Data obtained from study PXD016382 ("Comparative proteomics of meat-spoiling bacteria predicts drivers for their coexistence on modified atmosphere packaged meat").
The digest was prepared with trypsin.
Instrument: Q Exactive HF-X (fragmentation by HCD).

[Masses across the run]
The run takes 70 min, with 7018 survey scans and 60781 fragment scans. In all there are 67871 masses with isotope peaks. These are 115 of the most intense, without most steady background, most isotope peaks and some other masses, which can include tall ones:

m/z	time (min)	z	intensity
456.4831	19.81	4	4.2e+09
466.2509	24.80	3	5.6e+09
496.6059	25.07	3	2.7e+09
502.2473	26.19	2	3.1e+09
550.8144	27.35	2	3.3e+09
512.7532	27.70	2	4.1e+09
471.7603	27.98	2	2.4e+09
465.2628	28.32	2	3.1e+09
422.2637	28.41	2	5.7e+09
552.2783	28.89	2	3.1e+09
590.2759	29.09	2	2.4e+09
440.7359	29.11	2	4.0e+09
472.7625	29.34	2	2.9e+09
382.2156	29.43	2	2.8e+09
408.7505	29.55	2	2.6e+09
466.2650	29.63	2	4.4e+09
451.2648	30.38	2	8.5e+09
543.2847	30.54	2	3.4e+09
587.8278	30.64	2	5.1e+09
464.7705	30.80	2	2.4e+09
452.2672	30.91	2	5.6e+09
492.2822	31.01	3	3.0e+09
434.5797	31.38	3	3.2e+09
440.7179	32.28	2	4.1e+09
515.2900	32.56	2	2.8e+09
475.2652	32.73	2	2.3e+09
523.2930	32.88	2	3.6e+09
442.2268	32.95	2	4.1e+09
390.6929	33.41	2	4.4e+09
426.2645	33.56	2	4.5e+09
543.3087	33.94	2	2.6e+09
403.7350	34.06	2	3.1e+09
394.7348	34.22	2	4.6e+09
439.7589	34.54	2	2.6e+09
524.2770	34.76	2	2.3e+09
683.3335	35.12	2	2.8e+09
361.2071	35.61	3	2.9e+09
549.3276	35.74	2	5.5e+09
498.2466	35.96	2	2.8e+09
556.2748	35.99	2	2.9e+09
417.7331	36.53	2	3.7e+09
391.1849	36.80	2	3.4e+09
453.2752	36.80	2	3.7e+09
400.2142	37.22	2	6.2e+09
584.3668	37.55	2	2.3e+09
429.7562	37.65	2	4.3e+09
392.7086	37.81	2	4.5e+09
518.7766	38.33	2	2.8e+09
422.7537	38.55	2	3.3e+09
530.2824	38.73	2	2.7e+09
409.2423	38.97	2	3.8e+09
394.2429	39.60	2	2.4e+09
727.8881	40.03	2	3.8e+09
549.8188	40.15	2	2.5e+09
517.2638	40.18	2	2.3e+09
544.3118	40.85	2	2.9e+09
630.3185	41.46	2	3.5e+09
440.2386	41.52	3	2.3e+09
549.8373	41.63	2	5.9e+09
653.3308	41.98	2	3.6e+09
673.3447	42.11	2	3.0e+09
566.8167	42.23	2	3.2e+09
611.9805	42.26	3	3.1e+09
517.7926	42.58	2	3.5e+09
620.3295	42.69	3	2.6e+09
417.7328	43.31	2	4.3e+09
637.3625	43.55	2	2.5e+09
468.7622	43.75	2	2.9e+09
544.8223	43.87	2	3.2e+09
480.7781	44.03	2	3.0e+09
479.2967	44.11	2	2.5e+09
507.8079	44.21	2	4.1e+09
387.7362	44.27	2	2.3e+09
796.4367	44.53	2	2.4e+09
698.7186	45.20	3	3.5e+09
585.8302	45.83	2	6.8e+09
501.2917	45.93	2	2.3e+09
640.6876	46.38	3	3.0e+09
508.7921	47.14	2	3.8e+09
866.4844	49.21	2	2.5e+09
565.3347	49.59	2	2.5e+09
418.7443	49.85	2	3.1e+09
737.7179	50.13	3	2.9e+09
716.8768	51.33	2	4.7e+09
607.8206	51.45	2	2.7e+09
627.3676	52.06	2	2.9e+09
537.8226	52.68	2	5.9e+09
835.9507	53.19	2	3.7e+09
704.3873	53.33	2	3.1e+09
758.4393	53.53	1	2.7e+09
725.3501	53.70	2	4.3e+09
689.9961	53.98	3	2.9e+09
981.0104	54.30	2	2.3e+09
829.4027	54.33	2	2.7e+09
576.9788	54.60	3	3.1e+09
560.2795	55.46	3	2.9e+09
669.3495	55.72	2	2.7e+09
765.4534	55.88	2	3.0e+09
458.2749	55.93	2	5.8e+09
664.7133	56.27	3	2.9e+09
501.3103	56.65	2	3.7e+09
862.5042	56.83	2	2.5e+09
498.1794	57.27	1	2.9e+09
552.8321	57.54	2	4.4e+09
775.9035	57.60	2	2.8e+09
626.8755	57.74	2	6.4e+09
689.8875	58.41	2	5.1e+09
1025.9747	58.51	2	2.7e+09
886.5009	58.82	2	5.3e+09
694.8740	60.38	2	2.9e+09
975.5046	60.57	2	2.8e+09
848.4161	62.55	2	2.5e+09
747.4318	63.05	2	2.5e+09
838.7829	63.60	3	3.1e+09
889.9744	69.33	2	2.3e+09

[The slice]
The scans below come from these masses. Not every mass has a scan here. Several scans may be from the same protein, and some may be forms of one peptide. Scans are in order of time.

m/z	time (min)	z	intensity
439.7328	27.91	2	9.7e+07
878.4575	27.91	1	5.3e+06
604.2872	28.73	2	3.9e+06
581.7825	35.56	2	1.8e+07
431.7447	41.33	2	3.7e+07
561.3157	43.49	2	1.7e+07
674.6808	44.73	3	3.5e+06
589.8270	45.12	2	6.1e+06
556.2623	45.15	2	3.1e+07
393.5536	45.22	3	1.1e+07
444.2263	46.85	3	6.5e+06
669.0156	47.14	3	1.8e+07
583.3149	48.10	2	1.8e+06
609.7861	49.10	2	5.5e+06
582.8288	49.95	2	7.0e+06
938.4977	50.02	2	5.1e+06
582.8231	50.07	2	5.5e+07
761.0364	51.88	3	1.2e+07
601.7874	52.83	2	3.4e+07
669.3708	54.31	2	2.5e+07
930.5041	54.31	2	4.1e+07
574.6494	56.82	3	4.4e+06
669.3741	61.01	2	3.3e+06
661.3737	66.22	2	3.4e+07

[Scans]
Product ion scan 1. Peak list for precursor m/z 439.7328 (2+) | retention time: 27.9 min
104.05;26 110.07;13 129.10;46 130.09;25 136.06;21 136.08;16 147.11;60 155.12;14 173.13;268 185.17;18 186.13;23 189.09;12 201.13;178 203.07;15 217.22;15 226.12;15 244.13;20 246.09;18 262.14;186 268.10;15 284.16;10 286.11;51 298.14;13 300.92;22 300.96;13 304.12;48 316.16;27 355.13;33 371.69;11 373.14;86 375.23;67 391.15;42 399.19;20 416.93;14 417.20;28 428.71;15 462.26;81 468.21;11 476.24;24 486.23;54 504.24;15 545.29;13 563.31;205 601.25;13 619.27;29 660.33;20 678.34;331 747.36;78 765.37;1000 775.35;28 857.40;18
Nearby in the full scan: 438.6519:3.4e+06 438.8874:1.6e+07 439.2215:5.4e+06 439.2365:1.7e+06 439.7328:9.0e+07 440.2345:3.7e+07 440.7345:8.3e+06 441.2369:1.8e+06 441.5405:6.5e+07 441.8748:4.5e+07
Match: ISDTSIDK
Posterior probability: 99%
Source protein: Sugar ABC transporter ATP-binding protein (KII88_04180, A0AB35FYN0)
Annotation: y1 = 147.11 | y2 = 262.14 | y3 = 375.23 | y4 = 462.26 | y5 = 563.31 | y6 = 678.34 | y7 = 765.37 | b2 = 201.13 | b3 = 316.16 | b4 = 417.20 | b5 = 504.24 | y1-H2O = 129.10 | y1-NH3 = 130.09 | y2-H2O = 244.13 | y6-H2O = 660.33 | y7-H2O = 747.36 | b3-H2O = 298.14 | b4-H2O = 399.19 | b5-H2O = 486.23 | a2 = 173.13 | a5 = 476.24 | int(TS) = 189.09 | int(SD) = 203.07 | int(SDT-H2O) = 286.11 | int(SDT) = 304.12 | int(SDTS) = 391.15

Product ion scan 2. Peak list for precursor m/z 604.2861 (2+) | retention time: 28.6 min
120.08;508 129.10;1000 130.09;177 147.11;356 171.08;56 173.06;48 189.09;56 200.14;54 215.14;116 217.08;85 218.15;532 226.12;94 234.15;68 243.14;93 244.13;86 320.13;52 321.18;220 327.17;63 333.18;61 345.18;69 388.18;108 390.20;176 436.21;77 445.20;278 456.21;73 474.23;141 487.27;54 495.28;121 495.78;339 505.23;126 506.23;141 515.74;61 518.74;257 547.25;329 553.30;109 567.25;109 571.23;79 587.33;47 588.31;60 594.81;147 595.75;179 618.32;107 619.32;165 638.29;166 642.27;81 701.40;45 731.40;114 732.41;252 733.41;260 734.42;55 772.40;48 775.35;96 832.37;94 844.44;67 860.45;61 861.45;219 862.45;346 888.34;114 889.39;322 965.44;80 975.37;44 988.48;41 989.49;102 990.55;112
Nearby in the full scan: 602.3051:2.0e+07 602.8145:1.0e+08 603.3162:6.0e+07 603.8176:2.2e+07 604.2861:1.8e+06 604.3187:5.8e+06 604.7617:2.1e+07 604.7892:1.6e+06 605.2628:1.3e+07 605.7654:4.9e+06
Match: IEENM[Oxidation]EIADK
Posterior probability: 90%
Source protein: Sugar ABC transporter ATP-binding protein (KII88_04180, A0AB35FYN0)
Annotation: y1 = 147.11 | y3 = 333.18 | y8 = 965.44 | b2 = 243.14 | y1-NH3 = 130.09 | y2-H2O = 244.13 | a2 = 215.14

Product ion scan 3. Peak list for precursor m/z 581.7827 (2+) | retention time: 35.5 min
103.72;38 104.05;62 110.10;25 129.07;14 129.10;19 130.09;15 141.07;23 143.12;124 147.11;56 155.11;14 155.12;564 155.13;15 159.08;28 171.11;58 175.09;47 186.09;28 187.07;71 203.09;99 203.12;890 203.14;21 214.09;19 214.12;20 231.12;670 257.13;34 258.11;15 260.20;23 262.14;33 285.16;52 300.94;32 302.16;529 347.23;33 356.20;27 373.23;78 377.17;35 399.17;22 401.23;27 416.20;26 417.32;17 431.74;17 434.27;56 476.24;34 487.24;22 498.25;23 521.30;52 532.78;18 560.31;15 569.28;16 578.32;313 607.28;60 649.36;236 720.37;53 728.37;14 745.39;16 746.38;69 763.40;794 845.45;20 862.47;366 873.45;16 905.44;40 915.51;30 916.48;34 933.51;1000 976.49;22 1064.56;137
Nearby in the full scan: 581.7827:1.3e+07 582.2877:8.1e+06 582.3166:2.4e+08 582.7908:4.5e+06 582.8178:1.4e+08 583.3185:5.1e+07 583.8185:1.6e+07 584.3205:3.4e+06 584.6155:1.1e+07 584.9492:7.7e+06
Match: ADAGQIMVDDK
Posterior probability: 90%
Source protein: Sugar ABC transporter ATP-binding protein (KII88_04180, A0AB35FYN0)
Annotation: y1 = 147.11 | y2 = 262.14 | y3 = 377.17 | y4 = 476.24 | y5 = 607.28 | y6 = 720.37 | y8 = 905.44 | y9 = 976.49 | b2 = 187.07 | b3 = 258.11 | y1-H2O = 129.10 | y1-NH3 = 130.09 | y7-NH3 2+ = 416.20 | a2 = 159.08 | imm M = 104.05
Probably co-isolated: VMAVNAGSSSLK, 2+, precursor 582.32. Ions: b2 = 231.12 | y2 = 260.20 | b3 = 302.16 | y3 = 347.23 | b4 = 401.23 | y4 = 434.27 | y5 = 521.30 | y6 = 578.32 | y7 = 649.36 | y8 = 763.40 | y9 = 862.47 | y10 = 933.51 | y11 = 1064.56

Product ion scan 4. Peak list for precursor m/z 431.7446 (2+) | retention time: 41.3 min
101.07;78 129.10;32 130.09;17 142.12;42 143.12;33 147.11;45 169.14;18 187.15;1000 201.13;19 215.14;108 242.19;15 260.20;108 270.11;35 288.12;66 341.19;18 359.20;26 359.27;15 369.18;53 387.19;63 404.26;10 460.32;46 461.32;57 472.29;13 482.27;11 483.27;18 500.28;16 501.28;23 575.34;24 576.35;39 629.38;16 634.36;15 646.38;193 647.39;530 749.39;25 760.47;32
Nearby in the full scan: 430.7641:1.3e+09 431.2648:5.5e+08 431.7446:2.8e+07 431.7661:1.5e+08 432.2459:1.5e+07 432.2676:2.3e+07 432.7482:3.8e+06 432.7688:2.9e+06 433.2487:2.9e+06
Match: IDMVGISK
Posterior probability: 90%
Source protein: Sugar ABC transporter ATP-binding protein (KII88_04180, A0AB35FYN0)
Annotation: y1 = 147.11 | y4 = 404.26 | y6 = 634.36 | y7 = 749.39 | y1-NH3 = 130.09 | a2 = 201.13

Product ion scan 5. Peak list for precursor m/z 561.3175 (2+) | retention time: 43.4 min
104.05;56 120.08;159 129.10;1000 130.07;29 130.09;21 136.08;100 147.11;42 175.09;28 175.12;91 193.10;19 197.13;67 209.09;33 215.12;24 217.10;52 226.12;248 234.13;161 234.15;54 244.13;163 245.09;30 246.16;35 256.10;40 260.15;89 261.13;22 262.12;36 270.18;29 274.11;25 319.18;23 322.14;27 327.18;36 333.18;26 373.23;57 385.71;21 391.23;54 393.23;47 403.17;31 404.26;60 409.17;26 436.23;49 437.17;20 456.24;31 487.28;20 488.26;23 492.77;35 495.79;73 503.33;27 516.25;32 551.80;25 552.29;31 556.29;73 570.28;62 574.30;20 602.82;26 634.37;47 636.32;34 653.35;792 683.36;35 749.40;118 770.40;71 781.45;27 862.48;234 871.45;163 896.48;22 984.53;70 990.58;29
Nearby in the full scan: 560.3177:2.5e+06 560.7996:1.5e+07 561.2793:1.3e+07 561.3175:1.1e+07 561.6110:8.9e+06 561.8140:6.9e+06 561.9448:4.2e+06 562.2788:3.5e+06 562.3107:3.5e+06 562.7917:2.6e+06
Relative to scan 4, the neutral mass is about 259.15 Da heavier. Shared peaks include that scan's y1, y4, y6 and y7.
Match: MKIDMVGISK
Posterior probability: 90%
Source protein: Sugar ABC transporter ATP-binding protein (KII88_04180, A0AB35FYN0)
Annotation: y1 = 147.11 | y2 = 234.15 | y4 = 404.26 | y5 = 503.33 | y6 = 634.37 | y7 = 749.40 | y8 = 862.48 | y9 = 990.58 | y9 2+ = 495.79 | b2 = 260.15 | b3 = 373.23 | b4 = 488.26 | y1-H2O = 129.10 | y1-NH3 = 130.09 | y9-NH3 2+ = 487.28 | b8-NH3 = 871.45 | b8-NH3 2+ = 436.23 | int(VGI) = 270.18 | int(DMVG) = 403.17 | imm M = 104.05

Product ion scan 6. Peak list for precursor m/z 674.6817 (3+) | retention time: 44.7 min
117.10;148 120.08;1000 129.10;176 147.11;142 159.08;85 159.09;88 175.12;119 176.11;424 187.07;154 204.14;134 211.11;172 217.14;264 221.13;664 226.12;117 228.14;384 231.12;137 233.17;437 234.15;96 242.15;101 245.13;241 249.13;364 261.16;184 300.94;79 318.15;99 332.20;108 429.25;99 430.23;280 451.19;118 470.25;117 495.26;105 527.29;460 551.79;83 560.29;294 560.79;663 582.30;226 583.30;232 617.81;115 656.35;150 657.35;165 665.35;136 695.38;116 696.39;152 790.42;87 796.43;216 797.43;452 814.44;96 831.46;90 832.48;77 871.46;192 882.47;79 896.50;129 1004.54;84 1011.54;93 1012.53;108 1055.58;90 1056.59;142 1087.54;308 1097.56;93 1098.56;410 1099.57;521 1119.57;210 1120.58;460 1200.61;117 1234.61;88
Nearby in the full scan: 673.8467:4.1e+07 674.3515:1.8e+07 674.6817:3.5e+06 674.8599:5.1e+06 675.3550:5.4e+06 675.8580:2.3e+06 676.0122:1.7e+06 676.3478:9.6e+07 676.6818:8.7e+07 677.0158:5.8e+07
Match: unassigned

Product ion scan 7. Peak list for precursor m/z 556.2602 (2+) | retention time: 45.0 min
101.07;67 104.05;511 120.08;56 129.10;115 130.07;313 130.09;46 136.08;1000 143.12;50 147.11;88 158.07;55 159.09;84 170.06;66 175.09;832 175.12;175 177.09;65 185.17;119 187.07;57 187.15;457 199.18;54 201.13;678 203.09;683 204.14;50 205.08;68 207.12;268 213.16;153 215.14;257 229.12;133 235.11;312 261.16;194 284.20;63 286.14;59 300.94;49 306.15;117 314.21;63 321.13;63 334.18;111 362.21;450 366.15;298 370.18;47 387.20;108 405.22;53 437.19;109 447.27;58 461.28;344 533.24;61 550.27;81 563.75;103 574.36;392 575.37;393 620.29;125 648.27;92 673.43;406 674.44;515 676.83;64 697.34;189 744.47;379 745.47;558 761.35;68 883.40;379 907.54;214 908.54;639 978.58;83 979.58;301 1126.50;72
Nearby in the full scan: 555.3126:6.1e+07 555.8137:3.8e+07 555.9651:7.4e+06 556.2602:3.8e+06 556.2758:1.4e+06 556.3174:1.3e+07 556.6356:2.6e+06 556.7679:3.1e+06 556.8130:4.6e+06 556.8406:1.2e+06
Match: DIGEFYPDR
Posterior probability: 90%
Source protein: Sugar ABC transporter ATP-binding protein (KII88_04180, A0AB35FYN0)
Annotation: y1 = 175.12 | y3 = 387.20 | y4 = 550.27 | y5 = 697.34 | y7 = 883.40 | b2 = 229.12 | b3 = 286.14 | y3-NH3 = 370.18 | y4-NH3 = 533.24 | a2 = 201.13 | imm F = 120.08 | imm Y = 136.08
Probably co-isolated: MAYAVIVTGGK, 2+, precursor 555.31. Ions: y1 = 147.11 | b2 = 203.09 | y2 = 204.14 | y3 = 261.16 | y4 = 362.21 | b3 = 366.15 | b4 = 437.19 | y5 = 461.28 | y6 = 574.36 | y7 = 673.43 | y8 = 744.47 | y9 = 907.54 | y10 = 978.58

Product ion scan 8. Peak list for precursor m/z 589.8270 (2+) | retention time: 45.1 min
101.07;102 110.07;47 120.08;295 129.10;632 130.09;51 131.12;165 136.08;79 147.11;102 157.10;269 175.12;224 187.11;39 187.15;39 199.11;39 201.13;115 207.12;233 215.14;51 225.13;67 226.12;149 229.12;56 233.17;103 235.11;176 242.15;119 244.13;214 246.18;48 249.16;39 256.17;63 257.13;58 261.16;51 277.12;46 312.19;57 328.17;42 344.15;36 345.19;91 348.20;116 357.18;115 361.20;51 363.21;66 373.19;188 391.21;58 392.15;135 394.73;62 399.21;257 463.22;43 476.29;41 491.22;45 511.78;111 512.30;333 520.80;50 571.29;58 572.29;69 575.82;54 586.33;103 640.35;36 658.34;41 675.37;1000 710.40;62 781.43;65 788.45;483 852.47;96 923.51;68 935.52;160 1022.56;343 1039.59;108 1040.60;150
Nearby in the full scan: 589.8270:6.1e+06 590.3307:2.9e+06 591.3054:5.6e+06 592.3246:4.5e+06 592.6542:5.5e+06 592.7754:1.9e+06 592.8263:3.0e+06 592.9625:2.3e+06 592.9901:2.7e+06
Match: GVSFIYISHR
Posterior probability: 99%
Source protein: Sugar ABC transporter ATP-binding protein (KII88_04180, A0AB35FYN0)
Annotation: y1 = 175.12 | y3 = 399.21 | y4 = 512.30 | y5 = 675.37 | y6 = 788.45 | y6 2+ = 394.73 | y7 = 935.52 | y8 = 1022.56 | y8 2+ = 511.78 | b2 = 157.10 | b3 = 244.13 | b4 = 391.21 | y5-NH3 = 658.34 | b3-H2O = 226.12 | b4-H2O = 373.19 | a2 = 129.10 | a4 = 363.21 | int(VS) = 187.11 | int(IS) = 201.13 | int(SF-CO) = 207.12 | int(FI-CO) = 233.17 | int(SF) = 235.11 | int(FI) = 261.16 | int(SFI) = 348.20 | imm H = 110.07 | imm F = 120.08 | imm Y = 136.08

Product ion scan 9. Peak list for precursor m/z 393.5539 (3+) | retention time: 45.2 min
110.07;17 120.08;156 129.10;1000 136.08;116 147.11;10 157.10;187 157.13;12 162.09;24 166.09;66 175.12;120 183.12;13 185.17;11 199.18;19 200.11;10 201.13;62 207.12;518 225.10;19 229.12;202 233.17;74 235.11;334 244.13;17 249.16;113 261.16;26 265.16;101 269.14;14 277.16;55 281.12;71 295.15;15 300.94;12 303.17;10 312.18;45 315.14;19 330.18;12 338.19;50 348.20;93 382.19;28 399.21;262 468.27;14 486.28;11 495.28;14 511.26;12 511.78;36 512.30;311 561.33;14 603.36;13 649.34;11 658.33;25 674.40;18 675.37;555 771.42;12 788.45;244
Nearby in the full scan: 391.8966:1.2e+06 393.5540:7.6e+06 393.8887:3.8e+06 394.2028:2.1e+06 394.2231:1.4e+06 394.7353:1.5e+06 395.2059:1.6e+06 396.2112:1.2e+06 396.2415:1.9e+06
Same neutral mass as scan 8, at another charge and at about the same time. The peaks in common include that scan's b2, b3, y1, y3, y4, y5, y6 and y8 2+.
Match: GVSFIYISHR
Posterior probability: 99%
Source protein: Sugar ABC transporter ATP-binding protein (KII88_04180, A0AB35FYN0)
Annotation: y1 = 175.12 | y2 = 312.18 | y3 = 399.21 | y3 2+ = 200.11 | y4 = 512.30 | y5 = 675.37 | y5 2+ = 338.19 | y6 = 788.45 | y7 2+ = 468.27 | y8 2+ = 511.78 | b2 = 157.10 | b3 = 244.13 | y2-NH3 = 295.15 | y3-NH3 = 382.19 | y4-NH3 = 495.28 | y5-NH3 = 658.33 | y6-NH3 = 771.42 | b5-H2O = 486.28 | b6-H2O = 649.34 | a2 = 129.10 | int(IS-H2O) = 183.12 | int(IS) = 201.13 | int(SF-CO) = 207.12 | int(SH) = 225.10 | int(FI-CO) = 233.17 | int(SF) = 235.11 | int(IY-CO) = 249.16 | int(FI) = 261.16 | int(IY) = 277.16 | int(SFI-H2O) = 330.18 | int(SFI) = 348.20 | int(SFIY) = 511.26 | imm H = 110.07 | imm F = 120.08 | imm Y = 136.08

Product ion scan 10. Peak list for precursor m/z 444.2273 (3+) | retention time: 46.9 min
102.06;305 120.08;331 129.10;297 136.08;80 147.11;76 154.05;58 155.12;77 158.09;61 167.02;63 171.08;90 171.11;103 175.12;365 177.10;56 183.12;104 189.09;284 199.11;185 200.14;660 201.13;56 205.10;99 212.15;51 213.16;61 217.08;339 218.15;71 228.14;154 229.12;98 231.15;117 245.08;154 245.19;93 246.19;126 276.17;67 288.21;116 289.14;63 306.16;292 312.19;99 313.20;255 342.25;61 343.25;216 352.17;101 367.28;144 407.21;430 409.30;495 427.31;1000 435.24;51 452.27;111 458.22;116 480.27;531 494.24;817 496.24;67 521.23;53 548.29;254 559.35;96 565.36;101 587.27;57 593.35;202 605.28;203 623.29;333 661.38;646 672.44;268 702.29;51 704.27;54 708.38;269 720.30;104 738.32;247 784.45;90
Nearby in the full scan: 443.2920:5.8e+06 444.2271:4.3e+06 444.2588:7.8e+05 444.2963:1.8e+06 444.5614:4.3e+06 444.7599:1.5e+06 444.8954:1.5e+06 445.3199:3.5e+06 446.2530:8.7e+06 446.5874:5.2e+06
Match: KFGFLDESTMR
Posterior probability: 99%
Source protein: Sugar ABC transporter ATP-binding protein (KII88_04180, A0AB35FYN0)
Annotation: y1 = 175.12 | y2 = 306.16 | y3 = 407.21 | y4 = 494.24 | y5 = 623.29 | y6 = 738.32 | b2 = 276.17 | b4 = 480.27 | b5 = 593.35 | b6 = 708.38 | y1-NH3 = 158.09 | y2-NH3 = 289.14 | y5-H2O = 605.28 | y6-H2O = 720.30 | a4 = 452.27 | a5 = 565.36 | int(FGF) = 352.17 | imm E = 102.06 | imm F = 120.08

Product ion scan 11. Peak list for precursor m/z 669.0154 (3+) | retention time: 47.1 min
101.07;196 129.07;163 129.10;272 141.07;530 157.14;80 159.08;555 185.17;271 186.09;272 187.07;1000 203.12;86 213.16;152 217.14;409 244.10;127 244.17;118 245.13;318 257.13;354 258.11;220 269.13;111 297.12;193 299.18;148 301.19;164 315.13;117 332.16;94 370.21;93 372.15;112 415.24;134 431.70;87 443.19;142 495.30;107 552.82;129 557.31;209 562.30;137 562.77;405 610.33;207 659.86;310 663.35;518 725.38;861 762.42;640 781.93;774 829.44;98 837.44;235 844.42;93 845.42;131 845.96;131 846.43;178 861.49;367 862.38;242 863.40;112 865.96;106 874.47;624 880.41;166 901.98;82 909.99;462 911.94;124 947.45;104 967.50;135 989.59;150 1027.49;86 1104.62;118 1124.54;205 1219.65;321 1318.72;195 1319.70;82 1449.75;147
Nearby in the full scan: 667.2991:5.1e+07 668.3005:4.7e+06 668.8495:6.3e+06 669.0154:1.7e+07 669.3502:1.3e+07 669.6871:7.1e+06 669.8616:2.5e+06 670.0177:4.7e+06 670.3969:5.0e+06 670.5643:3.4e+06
Against scan 3, the neutral mass is about 842.47 Da heavier. Recurring here: scan 3's b2 and b3. Shifted by that mass: scan 3's y1 to 989.59 (y9 here), y2 to 1104.62 (y10 here), y3 to 1219.65 (y11 here), y4 to 1318.72 (y12 here), y5 to 1449.75 (y13 here).
Match: ADAGQIMVDDKVVTFNGPK
Posterior probability: 99%
Source protein: Sugar ABC transporter ATP-binding protein (KII88_04180, A0AB35FYN0)
Annotation: y2 = 244.17 | y3 = 301.19 | y4 = 415.24 | y5 = 562.30 | y6 = 663.35 | y7 = 762.42 | y8 = 861.49 | y9 = 989.59 | y9 2+ = 495.30 | y10 = 1104.62 | y10 2+ = 552.82 | y11 = 1219.65 | y11 2+ = 610.33 | y12 = 1318.72 | y12 2+ = 659.86 | y13 = 1449.75 | y13 2+ = 725.38 | y14 2+ = 781.93 | y15 2+ = 845.96 | y16 2+ = 874.47 | y17 2+ = 909.99 | y18 2+ = 967.50 | b2 = 187.07 | b3 = 258.11 | b4 = 315.13 | b5 = 443.19 | y1-H2O = 129.10 | y15-NH3 2+ = 837.44 | y16-NH3 2+ = 865.96 | b4-H2O = 297.12 | b16-NH3 2+ = 844.42 | a2 = 159.08 | int(AG) = 129.07 | int(GQ) = 186.09 | int(IM-CO) = 217.14 | int(DAG) = 244.10 | int(IM) = 245.13 | int(AGQ) = 257.13 | int(NGP) = 269.13 | int(GQI) = 299.18 | int(AGQI) = 370.21 | int(DAGQ) = 372.15 | imm Q = 101.07

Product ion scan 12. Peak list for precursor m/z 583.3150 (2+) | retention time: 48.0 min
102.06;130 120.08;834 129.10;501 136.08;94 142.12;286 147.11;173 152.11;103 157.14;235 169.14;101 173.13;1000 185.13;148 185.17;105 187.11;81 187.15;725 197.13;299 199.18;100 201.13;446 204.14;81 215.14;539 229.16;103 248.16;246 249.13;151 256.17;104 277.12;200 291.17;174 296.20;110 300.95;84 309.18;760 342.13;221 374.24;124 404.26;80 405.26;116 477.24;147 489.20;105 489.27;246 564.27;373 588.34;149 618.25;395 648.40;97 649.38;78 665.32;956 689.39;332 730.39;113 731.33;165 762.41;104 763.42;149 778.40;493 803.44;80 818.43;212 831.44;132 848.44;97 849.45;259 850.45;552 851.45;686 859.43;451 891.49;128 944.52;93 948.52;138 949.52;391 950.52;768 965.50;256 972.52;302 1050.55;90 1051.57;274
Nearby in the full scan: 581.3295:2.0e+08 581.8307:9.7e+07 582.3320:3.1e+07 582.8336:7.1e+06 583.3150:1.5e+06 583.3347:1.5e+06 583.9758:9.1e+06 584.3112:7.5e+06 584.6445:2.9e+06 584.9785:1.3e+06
Match: SLFETVN[Deamidated]NLK
Posterior probability: 98%
Source protein: Sugar ABC transporter ATP-binding protein (KII88_04180, A0AB35FYN0)
Annotation: y1 = 147.11 | y3 = 374.24 | y4 = 489.27 | y5 = 588.34 | y6 = 689.39 | y7 = 818.43 | y8 = 965.50 | b2 = 201.13 | b4 = 477.24 | y1-H2O = 129.10 | a2 = 173.13 | imm E = 102.06 | imm F = 120.08

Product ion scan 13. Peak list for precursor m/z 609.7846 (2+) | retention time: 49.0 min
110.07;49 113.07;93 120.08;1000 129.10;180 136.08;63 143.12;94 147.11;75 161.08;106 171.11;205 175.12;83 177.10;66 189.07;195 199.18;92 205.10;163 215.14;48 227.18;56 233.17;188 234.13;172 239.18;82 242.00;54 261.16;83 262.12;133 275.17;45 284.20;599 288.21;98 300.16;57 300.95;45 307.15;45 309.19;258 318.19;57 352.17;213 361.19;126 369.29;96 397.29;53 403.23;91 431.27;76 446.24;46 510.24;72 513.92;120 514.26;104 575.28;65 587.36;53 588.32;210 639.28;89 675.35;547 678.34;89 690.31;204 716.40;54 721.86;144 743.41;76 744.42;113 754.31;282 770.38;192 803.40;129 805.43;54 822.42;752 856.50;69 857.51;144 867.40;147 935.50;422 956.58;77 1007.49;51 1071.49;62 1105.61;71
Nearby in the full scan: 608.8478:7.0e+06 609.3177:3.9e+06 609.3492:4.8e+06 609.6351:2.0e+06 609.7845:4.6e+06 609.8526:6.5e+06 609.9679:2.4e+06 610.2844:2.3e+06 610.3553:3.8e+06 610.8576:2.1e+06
Match: FGFLDESTM[Oxidation]R
Posterior probability: 99%
Source protein: Sugar ABC transporter ATP-binding protein (KII88_04180, A0AB35FYN0)
Annotation: y1 = 175.12 | y4 = 510.24 | y5 = 639.28 | y6 = 754.31 | y7 = 867.40 | y9 = 1071.49 | b2 = 205.10 | b3 = 352.17 | y4-CH4SO = 446.24 | y5-CH4SO = 575.28 | y6-CH4SO = 690.31 | y7-CH4SO = 803.40 | y9-CH4SO = 1007.49 | a2 = 177.10 | int(GFL) = 318.19 | imm F = 120.08
Probably co-isolated: LGILFSGQGAQK, 2+, precursor 609.85. Ions: y1 = 147.11 | b2 = 171.11 | b3 = 284.20 | b4 = 397.29 | y6 = 588.32 | y7 = 675.35 | y8 = 822.42 | y9 = 935.50 | y11 = 1105.61

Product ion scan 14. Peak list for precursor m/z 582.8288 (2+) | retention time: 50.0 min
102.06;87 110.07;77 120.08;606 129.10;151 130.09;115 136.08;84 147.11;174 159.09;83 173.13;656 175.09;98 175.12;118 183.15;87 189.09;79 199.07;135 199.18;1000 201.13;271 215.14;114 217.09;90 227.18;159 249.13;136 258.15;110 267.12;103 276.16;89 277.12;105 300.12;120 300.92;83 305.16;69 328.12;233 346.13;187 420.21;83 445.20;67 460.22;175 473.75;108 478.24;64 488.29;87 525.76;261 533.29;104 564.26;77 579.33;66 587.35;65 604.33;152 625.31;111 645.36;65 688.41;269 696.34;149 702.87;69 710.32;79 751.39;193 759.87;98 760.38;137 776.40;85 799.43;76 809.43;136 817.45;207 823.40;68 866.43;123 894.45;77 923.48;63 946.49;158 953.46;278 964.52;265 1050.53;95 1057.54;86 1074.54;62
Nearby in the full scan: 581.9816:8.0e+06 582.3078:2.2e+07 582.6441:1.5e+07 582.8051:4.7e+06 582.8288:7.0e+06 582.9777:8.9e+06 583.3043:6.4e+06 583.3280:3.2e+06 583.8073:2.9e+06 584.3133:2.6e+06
Against scan 12, this peptide measures about 0.97 Da lighter. Shared peaks include scan 12's b2 and y1. Shifted by that mass: scan 12's y6 to 688.41, y7 to 817.45, y8 to 964.52.
Match: SLFETVNNLK
Posterior probability: 90%
Source protein: Sugar ABC transporter ATP-binding protein (KII88_04180, A0AB35FYN0)
Annotation: y1 = 147.11 | y4 = 488.29 | y5 = 587.35 | y6 = 688.41 | y7 = 817.45 | y8 = 964.52 | b2 = 201.13 | y1-H2O = 129.10 | y1-NH3 = 130.09 | y7-H2O = 799.43 | y8-H2O 2+ = 473.75 | a2 = 173.13 | imm E = 102.06 | imm F = 120.08
Probably co-isolated: LPSDFALMNR, 2+, precursor 582.31. Ions: y1 = 175.12 | y3 = 420.21 | y4 = 533.29 | y5 = 604.33 | y7 = 866.43 | y8 = 953.46

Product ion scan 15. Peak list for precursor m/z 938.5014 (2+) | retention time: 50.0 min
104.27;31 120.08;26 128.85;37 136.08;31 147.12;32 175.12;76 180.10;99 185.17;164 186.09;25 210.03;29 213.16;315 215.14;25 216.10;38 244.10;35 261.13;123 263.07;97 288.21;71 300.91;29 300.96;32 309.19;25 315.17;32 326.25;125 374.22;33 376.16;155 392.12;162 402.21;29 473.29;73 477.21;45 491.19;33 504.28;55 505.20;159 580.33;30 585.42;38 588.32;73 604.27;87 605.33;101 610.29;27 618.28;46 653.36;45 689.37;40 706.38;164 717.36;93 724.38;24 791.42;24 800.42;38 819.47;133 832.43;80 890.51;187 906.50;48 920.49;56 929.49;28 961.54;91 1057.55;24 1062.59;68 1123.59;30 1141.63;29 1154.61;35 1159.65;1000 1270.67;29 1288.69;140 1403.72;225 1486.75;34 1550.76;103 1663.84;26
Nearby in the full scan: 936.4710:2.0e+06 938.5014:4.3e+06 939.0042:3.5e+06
Match: VIIM[Oxidation]DEPTAALTTSEIR
Posterior probability: 99%
Source protein: Sugar ABC transporter ATP-binding protein (KII88_04180, A0AB35FYN0)
Annotation: y1 = 175.12 | y2 = 288.21 | y4 = 504.28 | y5 = 605.33 | y6 = 706.38 | y7 = 819.47 | y8 = 890.51 | y9 = 961.54 | y10 = 1062.59 | y11 = 1159.65 | y11 2+ = 580.33 | y12 = 1288.69 | y13 = 1403.72 | y14 = 1550.76 | y15 = 1663.84 | y15 2+ = 832.43 | b2 = 213.16 | b3 = 326.25 | b4 = 473.29 | b5 = 588.32 | b6 = 717.36 | b10 = 1057.55 | y11-H2O = 1141.63 | y12-H2O = 1270.67 | y14-CH4SO = 1486.75 | b6-CH4SO = 653.36 | a2 = 185.17 | precursor-CH4SO 2+ = 906.50 | precursor-H2O 2+ = 929.49 | int(LT) = 215.14 | int(IM[Oxidation]) = 261.13 | int(M[Oxidation]D) = 263.07 | int(IIM[Oxidation]) = 374.22 | int(IM[Oxidation]D) = 376.16 | int(M[Oxidation]DE) = 392.12 | int(IM[Oxidation]DE) = 505.20

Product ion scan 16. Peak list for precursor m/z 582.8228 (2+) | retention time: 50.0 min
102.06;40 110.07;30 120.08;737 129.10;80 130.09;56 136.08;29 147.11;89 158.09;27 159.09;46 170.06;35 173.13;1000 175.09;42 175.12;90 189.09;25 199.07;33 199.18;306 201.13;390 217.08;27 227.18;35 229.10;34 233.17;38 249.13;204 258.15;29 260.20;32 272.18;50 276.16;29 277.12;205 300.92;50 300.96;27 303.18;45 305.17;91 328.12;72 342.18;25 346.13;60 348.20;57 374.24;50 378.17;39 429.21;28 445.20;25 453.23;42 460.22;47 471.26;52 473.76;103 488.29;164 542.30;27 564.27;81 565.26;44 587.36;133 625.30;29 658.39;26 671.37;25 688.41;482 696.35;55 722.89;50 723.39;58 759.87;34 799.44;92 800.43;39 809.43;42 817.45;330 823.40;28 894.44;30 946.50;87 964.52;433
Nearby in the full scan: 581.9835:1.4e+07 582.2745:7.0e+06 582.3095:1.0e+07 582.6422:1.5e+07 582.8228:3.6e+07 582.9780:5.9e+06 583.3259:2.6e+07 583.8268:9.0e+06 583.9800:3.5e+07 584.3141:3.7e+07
The same precursor as scan 14 and at about the same time. The peaks in common include that scan's b2, y1, y4, y5, y6, y7 and y8.
Match: SLFETVNNLK
Posterior probability: 99%
Source protein: Sugar ABC transporter ATP-binding protein (KII88_04180, A0AB35FYN0)
Annotation: y1 = 147.11 | y2 = 260.20 | y3 = 374.24 | y4 = 488.29 | y5 = 587.36 | y6 = 688.41 | y7 = 817.45 | y8 = 964.52 | b2 = 201.13 | b3 = 348.20 | y1-H2O = 129.10 | y1-NH3 = 130.09 | y4-NH3 = 471.26 | y7-H2O = 799.44 | y7-NH3 = 800.43 | y8-H2O 2+ = 473.76 | a2 = 173.13 | int(NN) = 229.10 | int(FE-CO) = 249.13 | int(FE) = 277.12 | int(NNL) = 342.18 | int(FET) = 378.17 | int(TVNN) = 429.21 | imm E = 102.06 | imm F = 120.08

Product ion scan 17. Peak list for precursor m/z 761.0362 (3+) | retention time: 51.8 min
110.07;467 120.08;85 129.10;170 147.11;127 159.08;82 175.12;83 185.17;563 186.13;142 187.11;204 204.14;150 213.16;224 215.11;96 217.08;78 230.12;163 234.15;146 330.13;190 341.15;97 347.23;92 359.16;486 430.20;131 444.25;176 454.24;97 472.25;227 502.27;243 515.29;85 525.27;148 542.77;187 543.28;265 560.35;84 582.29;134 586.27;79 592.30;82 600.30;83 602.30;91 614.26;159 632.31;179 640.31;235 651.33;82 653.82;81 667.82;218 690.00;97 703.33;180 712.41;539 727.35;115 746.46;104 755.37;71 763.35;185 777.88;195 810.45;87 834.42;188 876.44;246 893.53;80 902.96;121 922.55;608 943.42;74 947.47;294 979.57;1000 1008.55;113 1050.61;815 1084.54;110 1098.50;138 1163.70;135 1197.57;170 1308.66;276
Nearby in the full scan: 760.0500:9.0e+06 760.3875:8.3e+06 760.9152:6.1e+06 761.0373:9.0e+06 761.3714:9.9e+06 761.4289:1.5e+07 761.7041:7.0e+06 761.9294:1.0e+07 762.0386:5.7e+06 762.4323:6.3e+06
Match: DVDFHLGNAEVHALMGENGAGK
Posterior probability: 50%
Lower-ranked matches: DVDFHIGNAEVHALMGENGAGK [50%]
Source protein: Sugar ABC transporter ATP-binding protein (KII88_04180, A0AB35FYN0)
Annotation under the best match: y1 = 147.11 | y2 = 204.14 | y7 = 632.31 | y8 = 763.35 | y9 = 876.44 | y10 = 947.47 | y11 = 1084.54 | y11 2+ = 542.77 | y12 2+ = 592.30 | y16 2+ = 777.88 | y17 2+ = 834.42 | y18 2+ = 902.96 | y19 3+ = 651.33 | b2 = 215.11 | b3 = 330.13 | b5 = 614.26 | b6 = 727.35 | b10 = 1098.50 | b11 = 1197.57 | b12 2+ = 667.82 | b13 2+ = 703.33 | y1-H2O = 129.10 | y2-H2O = 186.13 | a2 = 187.11 | a5 = 586.27 | precursor-NH3 3+ = 755.37 | imm H = 110.07 | imm F = 120.08
Probably co-isolated: TGAEIAGPIPLPTER, 2+, precursor 761.43. Ions: b2 = 159.08 | y1 = 175.12 | b3 = 230.12 | b4 = 359.16 | b5 = 472.25 | y4 = 502.27 | b7 = 600.30 | y6 = 712.41 | b9 = 810.45 | y8 = 922.55 | y9 = 979.57 | y10 = 1050.61 | y11 = 1163.70

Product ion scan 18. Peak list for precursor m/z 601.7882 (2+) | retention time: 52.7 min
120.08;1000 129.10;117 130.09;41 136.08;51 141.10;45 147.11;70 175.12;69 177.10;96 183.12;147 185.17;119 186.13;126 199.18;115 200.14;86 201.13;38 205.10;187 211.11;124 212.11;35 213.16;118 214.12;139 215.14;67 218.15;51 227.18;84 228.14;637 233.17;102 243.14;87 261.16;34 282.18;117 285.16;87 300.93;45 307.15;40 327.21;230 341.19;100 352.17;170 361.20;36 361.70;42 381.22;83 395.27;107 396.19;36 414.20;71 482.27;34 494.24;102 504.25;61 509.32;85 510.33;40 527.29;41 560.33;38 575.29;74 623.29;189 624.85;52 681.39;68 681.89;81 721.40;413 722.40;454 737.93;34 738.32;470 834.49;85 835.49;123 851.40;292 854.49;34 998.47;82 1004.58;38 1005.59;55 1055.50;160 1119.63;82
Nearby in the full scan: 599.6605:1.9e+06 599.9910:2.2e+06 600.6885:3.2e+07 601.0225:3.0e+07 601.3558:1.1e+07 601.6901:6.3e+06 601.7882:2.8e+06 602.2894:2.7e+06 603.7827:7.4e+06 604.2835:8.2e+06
Against scan 13, this peptide measures about 15.99 Da lighter. Shared peaks include scan 13's b2, b3 and y1. Moved by the same mass: scan 13's y4 to 494.24, y5 to 623.29, y6 to 738.32, y7 to 851.40, y9 to 1055.50.
Match: FGFLDESTMR
Posterior probability: 99%
Source protein: Sugar ABC transporter ATP-binding protein (KII88_04180, A0AB35FYN0)
Annotation: y1 = 175.12 | y4 = 494.24 | y5 = 623.29 | y6 = 738.32 | y7 = 851.40 | y8 = 998.47 | y9 = 1055.50 | b2 = 205.10 | b3 = 352.17 | a2 = 177.10 | imm F = 120.08

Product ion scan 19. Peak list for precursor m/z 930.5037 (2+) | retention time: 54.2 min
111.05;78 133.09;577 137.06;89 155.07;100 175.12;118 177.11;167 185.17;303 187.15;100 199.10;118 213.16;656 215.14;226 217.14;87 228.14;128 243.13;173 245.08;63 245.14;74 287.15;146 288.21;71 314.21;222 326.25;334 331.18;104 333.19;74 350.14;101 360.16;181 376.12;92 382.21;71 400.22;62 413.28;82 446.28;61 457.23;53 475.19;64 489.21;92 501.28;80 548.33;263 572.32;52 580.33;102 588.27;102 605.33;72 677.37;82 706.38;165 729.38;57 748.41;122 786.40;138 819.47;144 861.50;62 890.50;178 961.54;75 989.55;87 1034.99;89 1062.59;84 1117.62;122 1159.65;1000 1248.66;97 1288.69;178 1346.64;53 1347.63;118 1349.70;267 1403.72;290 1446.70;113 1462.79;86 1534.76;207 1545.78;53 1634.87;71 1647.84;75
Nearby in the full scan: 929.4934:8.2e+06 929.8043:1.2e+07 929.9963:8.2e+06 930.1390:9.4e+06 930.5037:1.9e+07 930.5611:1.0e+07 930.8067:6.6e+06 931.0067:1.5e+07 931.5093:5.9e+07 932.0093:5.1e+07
Relative to scan 15, the neutral mass is about 16.00 Da lighter. Recurring here: that scan's y7, y8, y9, y10, y11, y11 2+, y12 and y13. Moved by the same mass: scan 15's y14 to 1534.76, y15 to 1647.84.
Match: VIIMDEPTAALTTSEIR
Posterior probability: 99%
Source protein: Sugar ABC transporter ATP-binding protein (KII88_04180, A0AB35FYN0)
Annotation: y1 = 175.12 | y2 = 288.21 | y5 = 605.33 | y6 = 706.38 | y7 = 819.47 | y8 = 890.50 | y9 = 961.54 | y10 = 1062.59 | y11 = 1159.65 | y11 2+ = 580.33 | y12 = 1288.69 | y13 = 1403.72 | y14 = 1534.76 | y15 = 1647.84 | b2 = 213.16 | b3 = 326.25 | y3-NH3 = 400.22 | a2 = 185.17 | int(IM-CO) = 217.14 | int(DE) = 245.08 | int(IM) = 245.14 | int(IMD) = 360.16 | int(MDE) = 376.12 | int(IMDE) = 489.21
Probably co-isolated: TLVVVDEDNENAILSAR, 2+, precursor 929.49. Ions: b2 = 215.14 | b3 = 314.21 | y3 = 333.19 | b4 = 413.28 | y4 = 446.28 | y12 = 1346.64

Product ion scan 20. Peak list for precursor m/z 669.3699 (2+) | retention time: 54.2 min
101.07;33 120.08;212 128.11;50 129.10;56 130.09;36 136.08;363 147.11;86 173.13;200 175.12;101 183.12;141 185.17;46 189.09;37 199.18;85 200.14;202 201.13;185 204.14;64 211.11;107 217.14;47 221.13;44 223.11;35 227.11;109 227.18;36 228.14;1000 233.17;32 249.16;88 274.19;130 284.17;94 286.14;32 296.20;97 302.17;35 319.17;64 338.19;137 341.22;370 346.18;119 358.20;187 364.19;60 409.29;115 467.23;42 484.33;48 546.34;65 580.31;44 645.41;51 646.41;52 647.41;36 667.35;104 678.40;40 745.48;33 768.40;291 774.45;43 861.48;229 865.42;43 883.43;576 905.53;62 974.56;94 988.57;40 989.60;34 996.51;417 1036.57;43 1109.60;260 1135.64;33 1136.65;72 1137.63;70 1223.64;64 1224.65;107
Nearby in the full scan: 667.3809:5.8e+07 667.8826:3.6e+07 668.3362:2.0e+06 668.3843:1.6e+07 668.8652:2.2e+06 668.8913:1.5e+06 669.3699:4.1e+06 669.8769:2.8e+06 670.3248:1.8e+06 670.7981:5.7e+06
Match: INLLDTSLEYR via the M+1 peak
Posterior probability: 90%
Source protein: Phosphoribosylamine--glycine ligase (purD, A0AB35FZ96)
Annotation: y1 = 175.12 | y2 = 338.19 | y3 = 467.23 | y4 = 580.31 | y5 = 667.35 | y6 = 768.40 | y7 = 883.43 | y8 = 996.51 | y9 = 1109.60 | y10 = 1223.64 | b2 = 228.14 | b3 = 341.22 | y7-H2O = 865.42 | b2-NH3 = 211.11 | a2 = 200.14 | int(SL-CO) = 173.13 | int(SL-H2O) = 183.12 | int(TS) = 189.09 | int(LL-CO) = 199.18 | int(SL) = 201.13 | int(LL) = 227.18 | int(TSL-H2O) = 284.17 | int(TSL) = 302.17 | imm Y = 136.08

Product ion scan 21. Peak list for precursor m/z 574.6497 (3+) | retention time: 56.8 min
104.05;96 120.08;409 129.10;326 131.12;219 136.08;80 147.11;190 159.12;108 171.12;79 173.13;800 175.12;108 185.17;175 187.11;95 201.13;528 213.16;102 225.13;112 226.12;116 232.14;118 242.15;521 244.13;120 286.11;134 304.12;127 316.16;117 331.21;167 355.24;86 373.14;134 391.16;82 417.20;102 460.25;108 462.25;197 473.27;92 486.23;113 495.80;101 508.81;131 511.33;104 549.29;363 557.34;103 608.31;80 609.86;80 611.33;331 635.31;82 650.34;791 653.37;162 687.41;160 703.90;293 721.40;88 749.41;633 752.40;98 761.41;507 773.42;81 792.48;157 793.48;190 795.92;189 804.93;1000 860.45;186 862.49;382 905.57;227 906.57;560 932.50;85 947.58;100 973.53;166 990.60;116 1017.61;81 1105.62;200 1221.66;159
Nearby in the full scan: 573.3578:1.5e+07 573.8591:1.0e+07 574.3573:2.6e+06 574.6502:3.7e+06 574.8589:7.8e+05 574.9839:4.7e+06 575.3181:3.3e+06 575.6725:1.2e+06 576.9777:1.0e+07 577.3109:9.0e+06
Compared with scan 1, this peptide measures about 843.48 Da heavier. Recurring here: that scan's b2, b3 and b4. Moved by the same mass: that scan's y1 to 990.60 (y9 here), y2 to 1105.62 (y10 here).
Match: ISDTSIDKIVTSMVGR
Posterior probability: 99%
Source protein: Sugar ABC transporter ATP-binding protein (KII88_04180, A0AB35FYN0)
Annotation: y1 = 175.12 | y2 = 232.14 | y3 = 331.21 | y4 = 462.25 | y5 = 549.29 | y6 = 650.34 | y7 = 749.41 | y8 = 862.49 | y9 = 990.60 | y9 2+ = 495.80 | y10 = 1105.62 | y11 2+ = 609.86 | y12 2+ = 653.37 | y13 2+ = 703.90 | y14 2+ = 761.41 | y15 2+ = 804.93 | b2 = 201.13 | b3 = 316.16 | b4 = 417.20 | b8 = 860.45 | b9 = 973.53 | y14-H2O 2+ = 752.40 | y15-H2O 2+ = 795.92 | b5-H2O = 486.23 | a2 = 173.13 | int(IV-CO) = 185.17 | int(IV) = 213.16 | int(DK) = 244.13 | int(SDT-H2O) = 286.11 | int(SDT) = 304.12 | imm M = 104.05

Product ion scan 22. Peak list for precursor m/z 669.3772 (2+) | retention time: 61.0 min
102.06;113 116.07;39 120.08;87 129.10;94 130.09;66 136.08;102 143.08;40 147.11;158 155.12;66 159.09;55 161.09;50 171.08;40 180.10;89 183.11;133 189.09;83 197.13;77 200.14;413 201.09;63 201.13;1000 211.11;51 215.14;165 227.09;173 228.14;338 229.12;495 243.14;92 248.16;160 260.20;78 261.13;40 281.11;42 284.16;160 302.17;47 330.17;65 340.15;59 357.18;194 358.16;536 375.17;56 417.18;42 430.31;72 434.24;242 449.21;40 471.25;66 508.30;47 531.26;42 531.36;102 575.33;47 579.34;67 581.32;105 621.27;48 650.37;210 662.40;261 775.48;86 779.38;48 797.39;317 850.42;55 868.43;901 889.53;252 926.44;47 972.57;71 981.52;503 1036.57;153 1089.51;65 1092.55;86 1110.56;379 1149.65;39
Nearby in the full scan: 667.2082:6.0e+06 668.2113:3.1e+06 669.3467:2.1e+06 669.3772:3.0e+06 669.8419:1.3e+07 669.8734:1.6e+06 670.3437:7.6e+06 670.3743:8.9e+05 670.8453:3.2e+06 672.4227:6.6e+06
Match: STLM[Oxidation]NIMTGLLK
Posterior probability: 90%
Source protein: Sugar ABC transporter ATP-binding protein (KII88_04180, A0AB35FYN0)
Annotation: y1 = 147.11 | y2 = 260.20 | y4 = 430.31 | y5 = 531.36 | y6 = 662.40 | y7 = 775.48 | y8 = 889.53 | y9 = 1036.57 | y10 = 1149.65 | y10 2+ = 575.33 | b2 = 189.09 | b3 = 302.17 | b4 = 449.21 | y1-H2O = 129.10 | y1-NH3 = 130.09 | y9-CH4SO = 972.57 | b2-H2O = 171.08 | b3-H2O = 284.16 | a2 = 161.09

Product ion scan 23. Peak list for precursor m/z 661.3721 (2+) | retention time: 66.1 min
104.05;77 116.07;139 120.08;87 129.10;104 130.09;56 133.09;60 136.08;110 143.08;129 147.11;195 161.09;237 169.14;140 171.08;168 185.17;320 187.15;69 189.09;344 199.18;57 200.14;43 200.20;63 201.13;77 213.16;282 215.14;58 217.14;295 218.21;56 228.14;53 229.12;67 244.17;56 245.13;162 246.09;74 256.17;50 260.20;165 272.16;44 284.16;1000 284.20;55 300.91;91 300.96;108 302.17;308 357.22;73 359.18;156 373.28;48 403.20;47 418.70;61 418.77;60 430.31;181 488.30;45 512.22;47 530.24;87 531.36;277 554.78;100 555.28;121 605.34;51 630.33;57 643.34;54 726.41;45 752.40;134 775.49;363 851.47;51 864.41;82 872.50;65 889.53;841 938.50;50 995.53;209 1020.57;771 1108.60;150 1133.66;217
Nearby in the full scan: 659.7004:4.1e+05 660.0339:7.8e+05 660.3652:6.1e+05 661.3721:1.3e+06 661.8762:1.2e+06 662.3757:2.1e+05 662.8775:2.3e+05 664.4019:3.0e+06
Compared with scan 22, this peptide measures about 16.01 Da lighter. Recurring here: that scan's b2, b3, y1, y2, y4, y5, y7 and y8. Shifted by that mass: that scan's y9 to 1020.57, y10 to 1133.66.
Match: STLMNIMTGLLK
Posterior probability: 99%
Source protein: Sugar ABC transporter ATP-binding protein (KII88_04180, A0AB35FYN0)
Annotation: y1 = 147.11 | y2 = 260.20 | y3 = 373.28 | y4 = 430.31 | y5 = 531.36 | y7 = 775.49 | y8 = 889.53 | y9 = 1020.57 | y10 = 1133.66 | b2 = 189.09 | b3 = 302.17 | y1-H2O = 129.10 | y1-NH3 = 130.09 | y8-NH3 = 872.50 | b2-H2O = 171.08 | b3-H2O = 284.16 | b5-NH3 = 530.24 | a2 = 161.09 | int(TL-CO) = 187.15 | int(NI-CO) = 200.14 | int(TL) = 215.14 | int(LM-CO) = 217.14 | int(NI) = 228.14 | int(LM) = 245.13 | int(MN) = 246.09 | int(TGL) = 272.16 | int(GLL) = 284.20 | int(LMN) = 359.18 | int(IMTG) = 403.20 | imm M = 104.05

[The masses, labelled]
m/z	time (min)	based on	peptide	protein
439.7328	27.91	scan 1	ISDTSIDK	Sugar ABC transporter ATP-binding protein (A0AB35FYN0)
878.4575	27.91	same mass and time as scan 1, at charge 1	ISDTSIDK	Sugar ABC transporter ATP-binding protein (A0AB35FYN0)
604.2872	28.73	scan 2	IEENM[Oxidation]EIADK	Sugar ABC transporter ATP-binding protein (A0AB35FYN0)
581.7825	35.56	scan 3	ADAGQIMVDDK	Sugar ABC transporter ATP-binding protein (A0AB35FYN0)
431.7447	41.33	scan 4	IDMVGISK	Sugar ABC transporter ATP-binding protein (A0AB35FYN0)
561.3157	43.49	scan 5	MKIDMVGISK	Sugar ABC transporter ATP-binding protein (A0AB35FYN0)
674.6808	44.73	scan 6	unknown	-
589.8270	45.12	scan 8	GVSFIYISHR	Sugar ABC transporter ATP-binding protein (A0AB35FYN0)
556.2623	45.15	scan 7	DIGEFYPDR	Sugar ABC transporter ATP-binding protein (A0AB35FYN0)
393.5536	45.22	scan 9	GVSFIYISHR	Sugar ABC transporter ATP-binding protein (A0AB35FYN0)
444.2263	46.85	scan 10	KFGFLDESTMR	Sugar ABC transporter ATP-binding protein (A0AB35FYN0)
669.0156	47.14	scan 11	ADAGQIMVDDKVVTFNGPK	Sugar ABC transporter ATP-binding protein (A0AB35FYN0)
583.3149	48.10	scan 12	SLFETVN[Deamidated]NLK	Sugar ABC transporter ATP-binding protein (A0AB35FYN0)
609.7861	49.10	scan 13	FGFLDESTM[Oxidation]R	Sugar ABC transporter ATP-binding protein (A0AB35FYN0)
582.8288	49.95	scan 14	SLFETVNNLK	Sugar ABC transporter ATP-binding protein (A0AB35FYN0)
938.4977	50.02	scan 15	VIIM[Oxidation]DEPTAALTTSEIR	Sugar ABC transporter ATP-binding protein (A0AB35FYN0)
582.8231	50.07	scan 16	SLFETVNNLK	Sugar ABC transporter ATP-binding protein (A0AB35FYN0)
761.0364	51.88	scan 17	DVDFHLGNAEVHALMGENGAGK (I or L uncertain)	Sugar ABC transporter ATP-binding protein (A0AB35FYN0)
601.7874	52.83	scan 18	FGFLDESTMR	Sugar ABC transporter ATP-binding protein (A0AB35FYN0)
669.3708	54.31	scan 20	INLLDTSLEYR via the M+1 peak	purD
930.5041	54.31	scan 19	VIIMDEPTAALTTSEIR	Sugar ABC transporter ATP-binding protein (A0AB35FYN0)
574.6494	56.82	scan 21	ISDTSIDKIVTSMVGR	Sugar ABC transporter ATP-binding protein (A0AB35FYN0)
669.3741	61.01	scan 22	STLM[Oxidation]NIMTGLLK	Sugar ABC transporter ATP-binding protein (A0AB35FYN0)
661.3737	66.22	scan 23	STLMNIMTGLLK	Sugar ABC transporter ATP-binding protein (A0AB35FYN0)

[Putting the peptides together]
- Scans 1, 2, 3, 4, 5, 7, 8, 9, 10, 11, 12, 13, 14, 15, 16, 17, 18, 19, 21, 22 and 23: 15 peptides of Sugar ABC transporter ATP-binding protein (KII88_04180, A0AB35FYN0). These scans cover residues 1-10, 20-72, 107-117, 160-186, 189-208 and 223-247 of its 495 residues.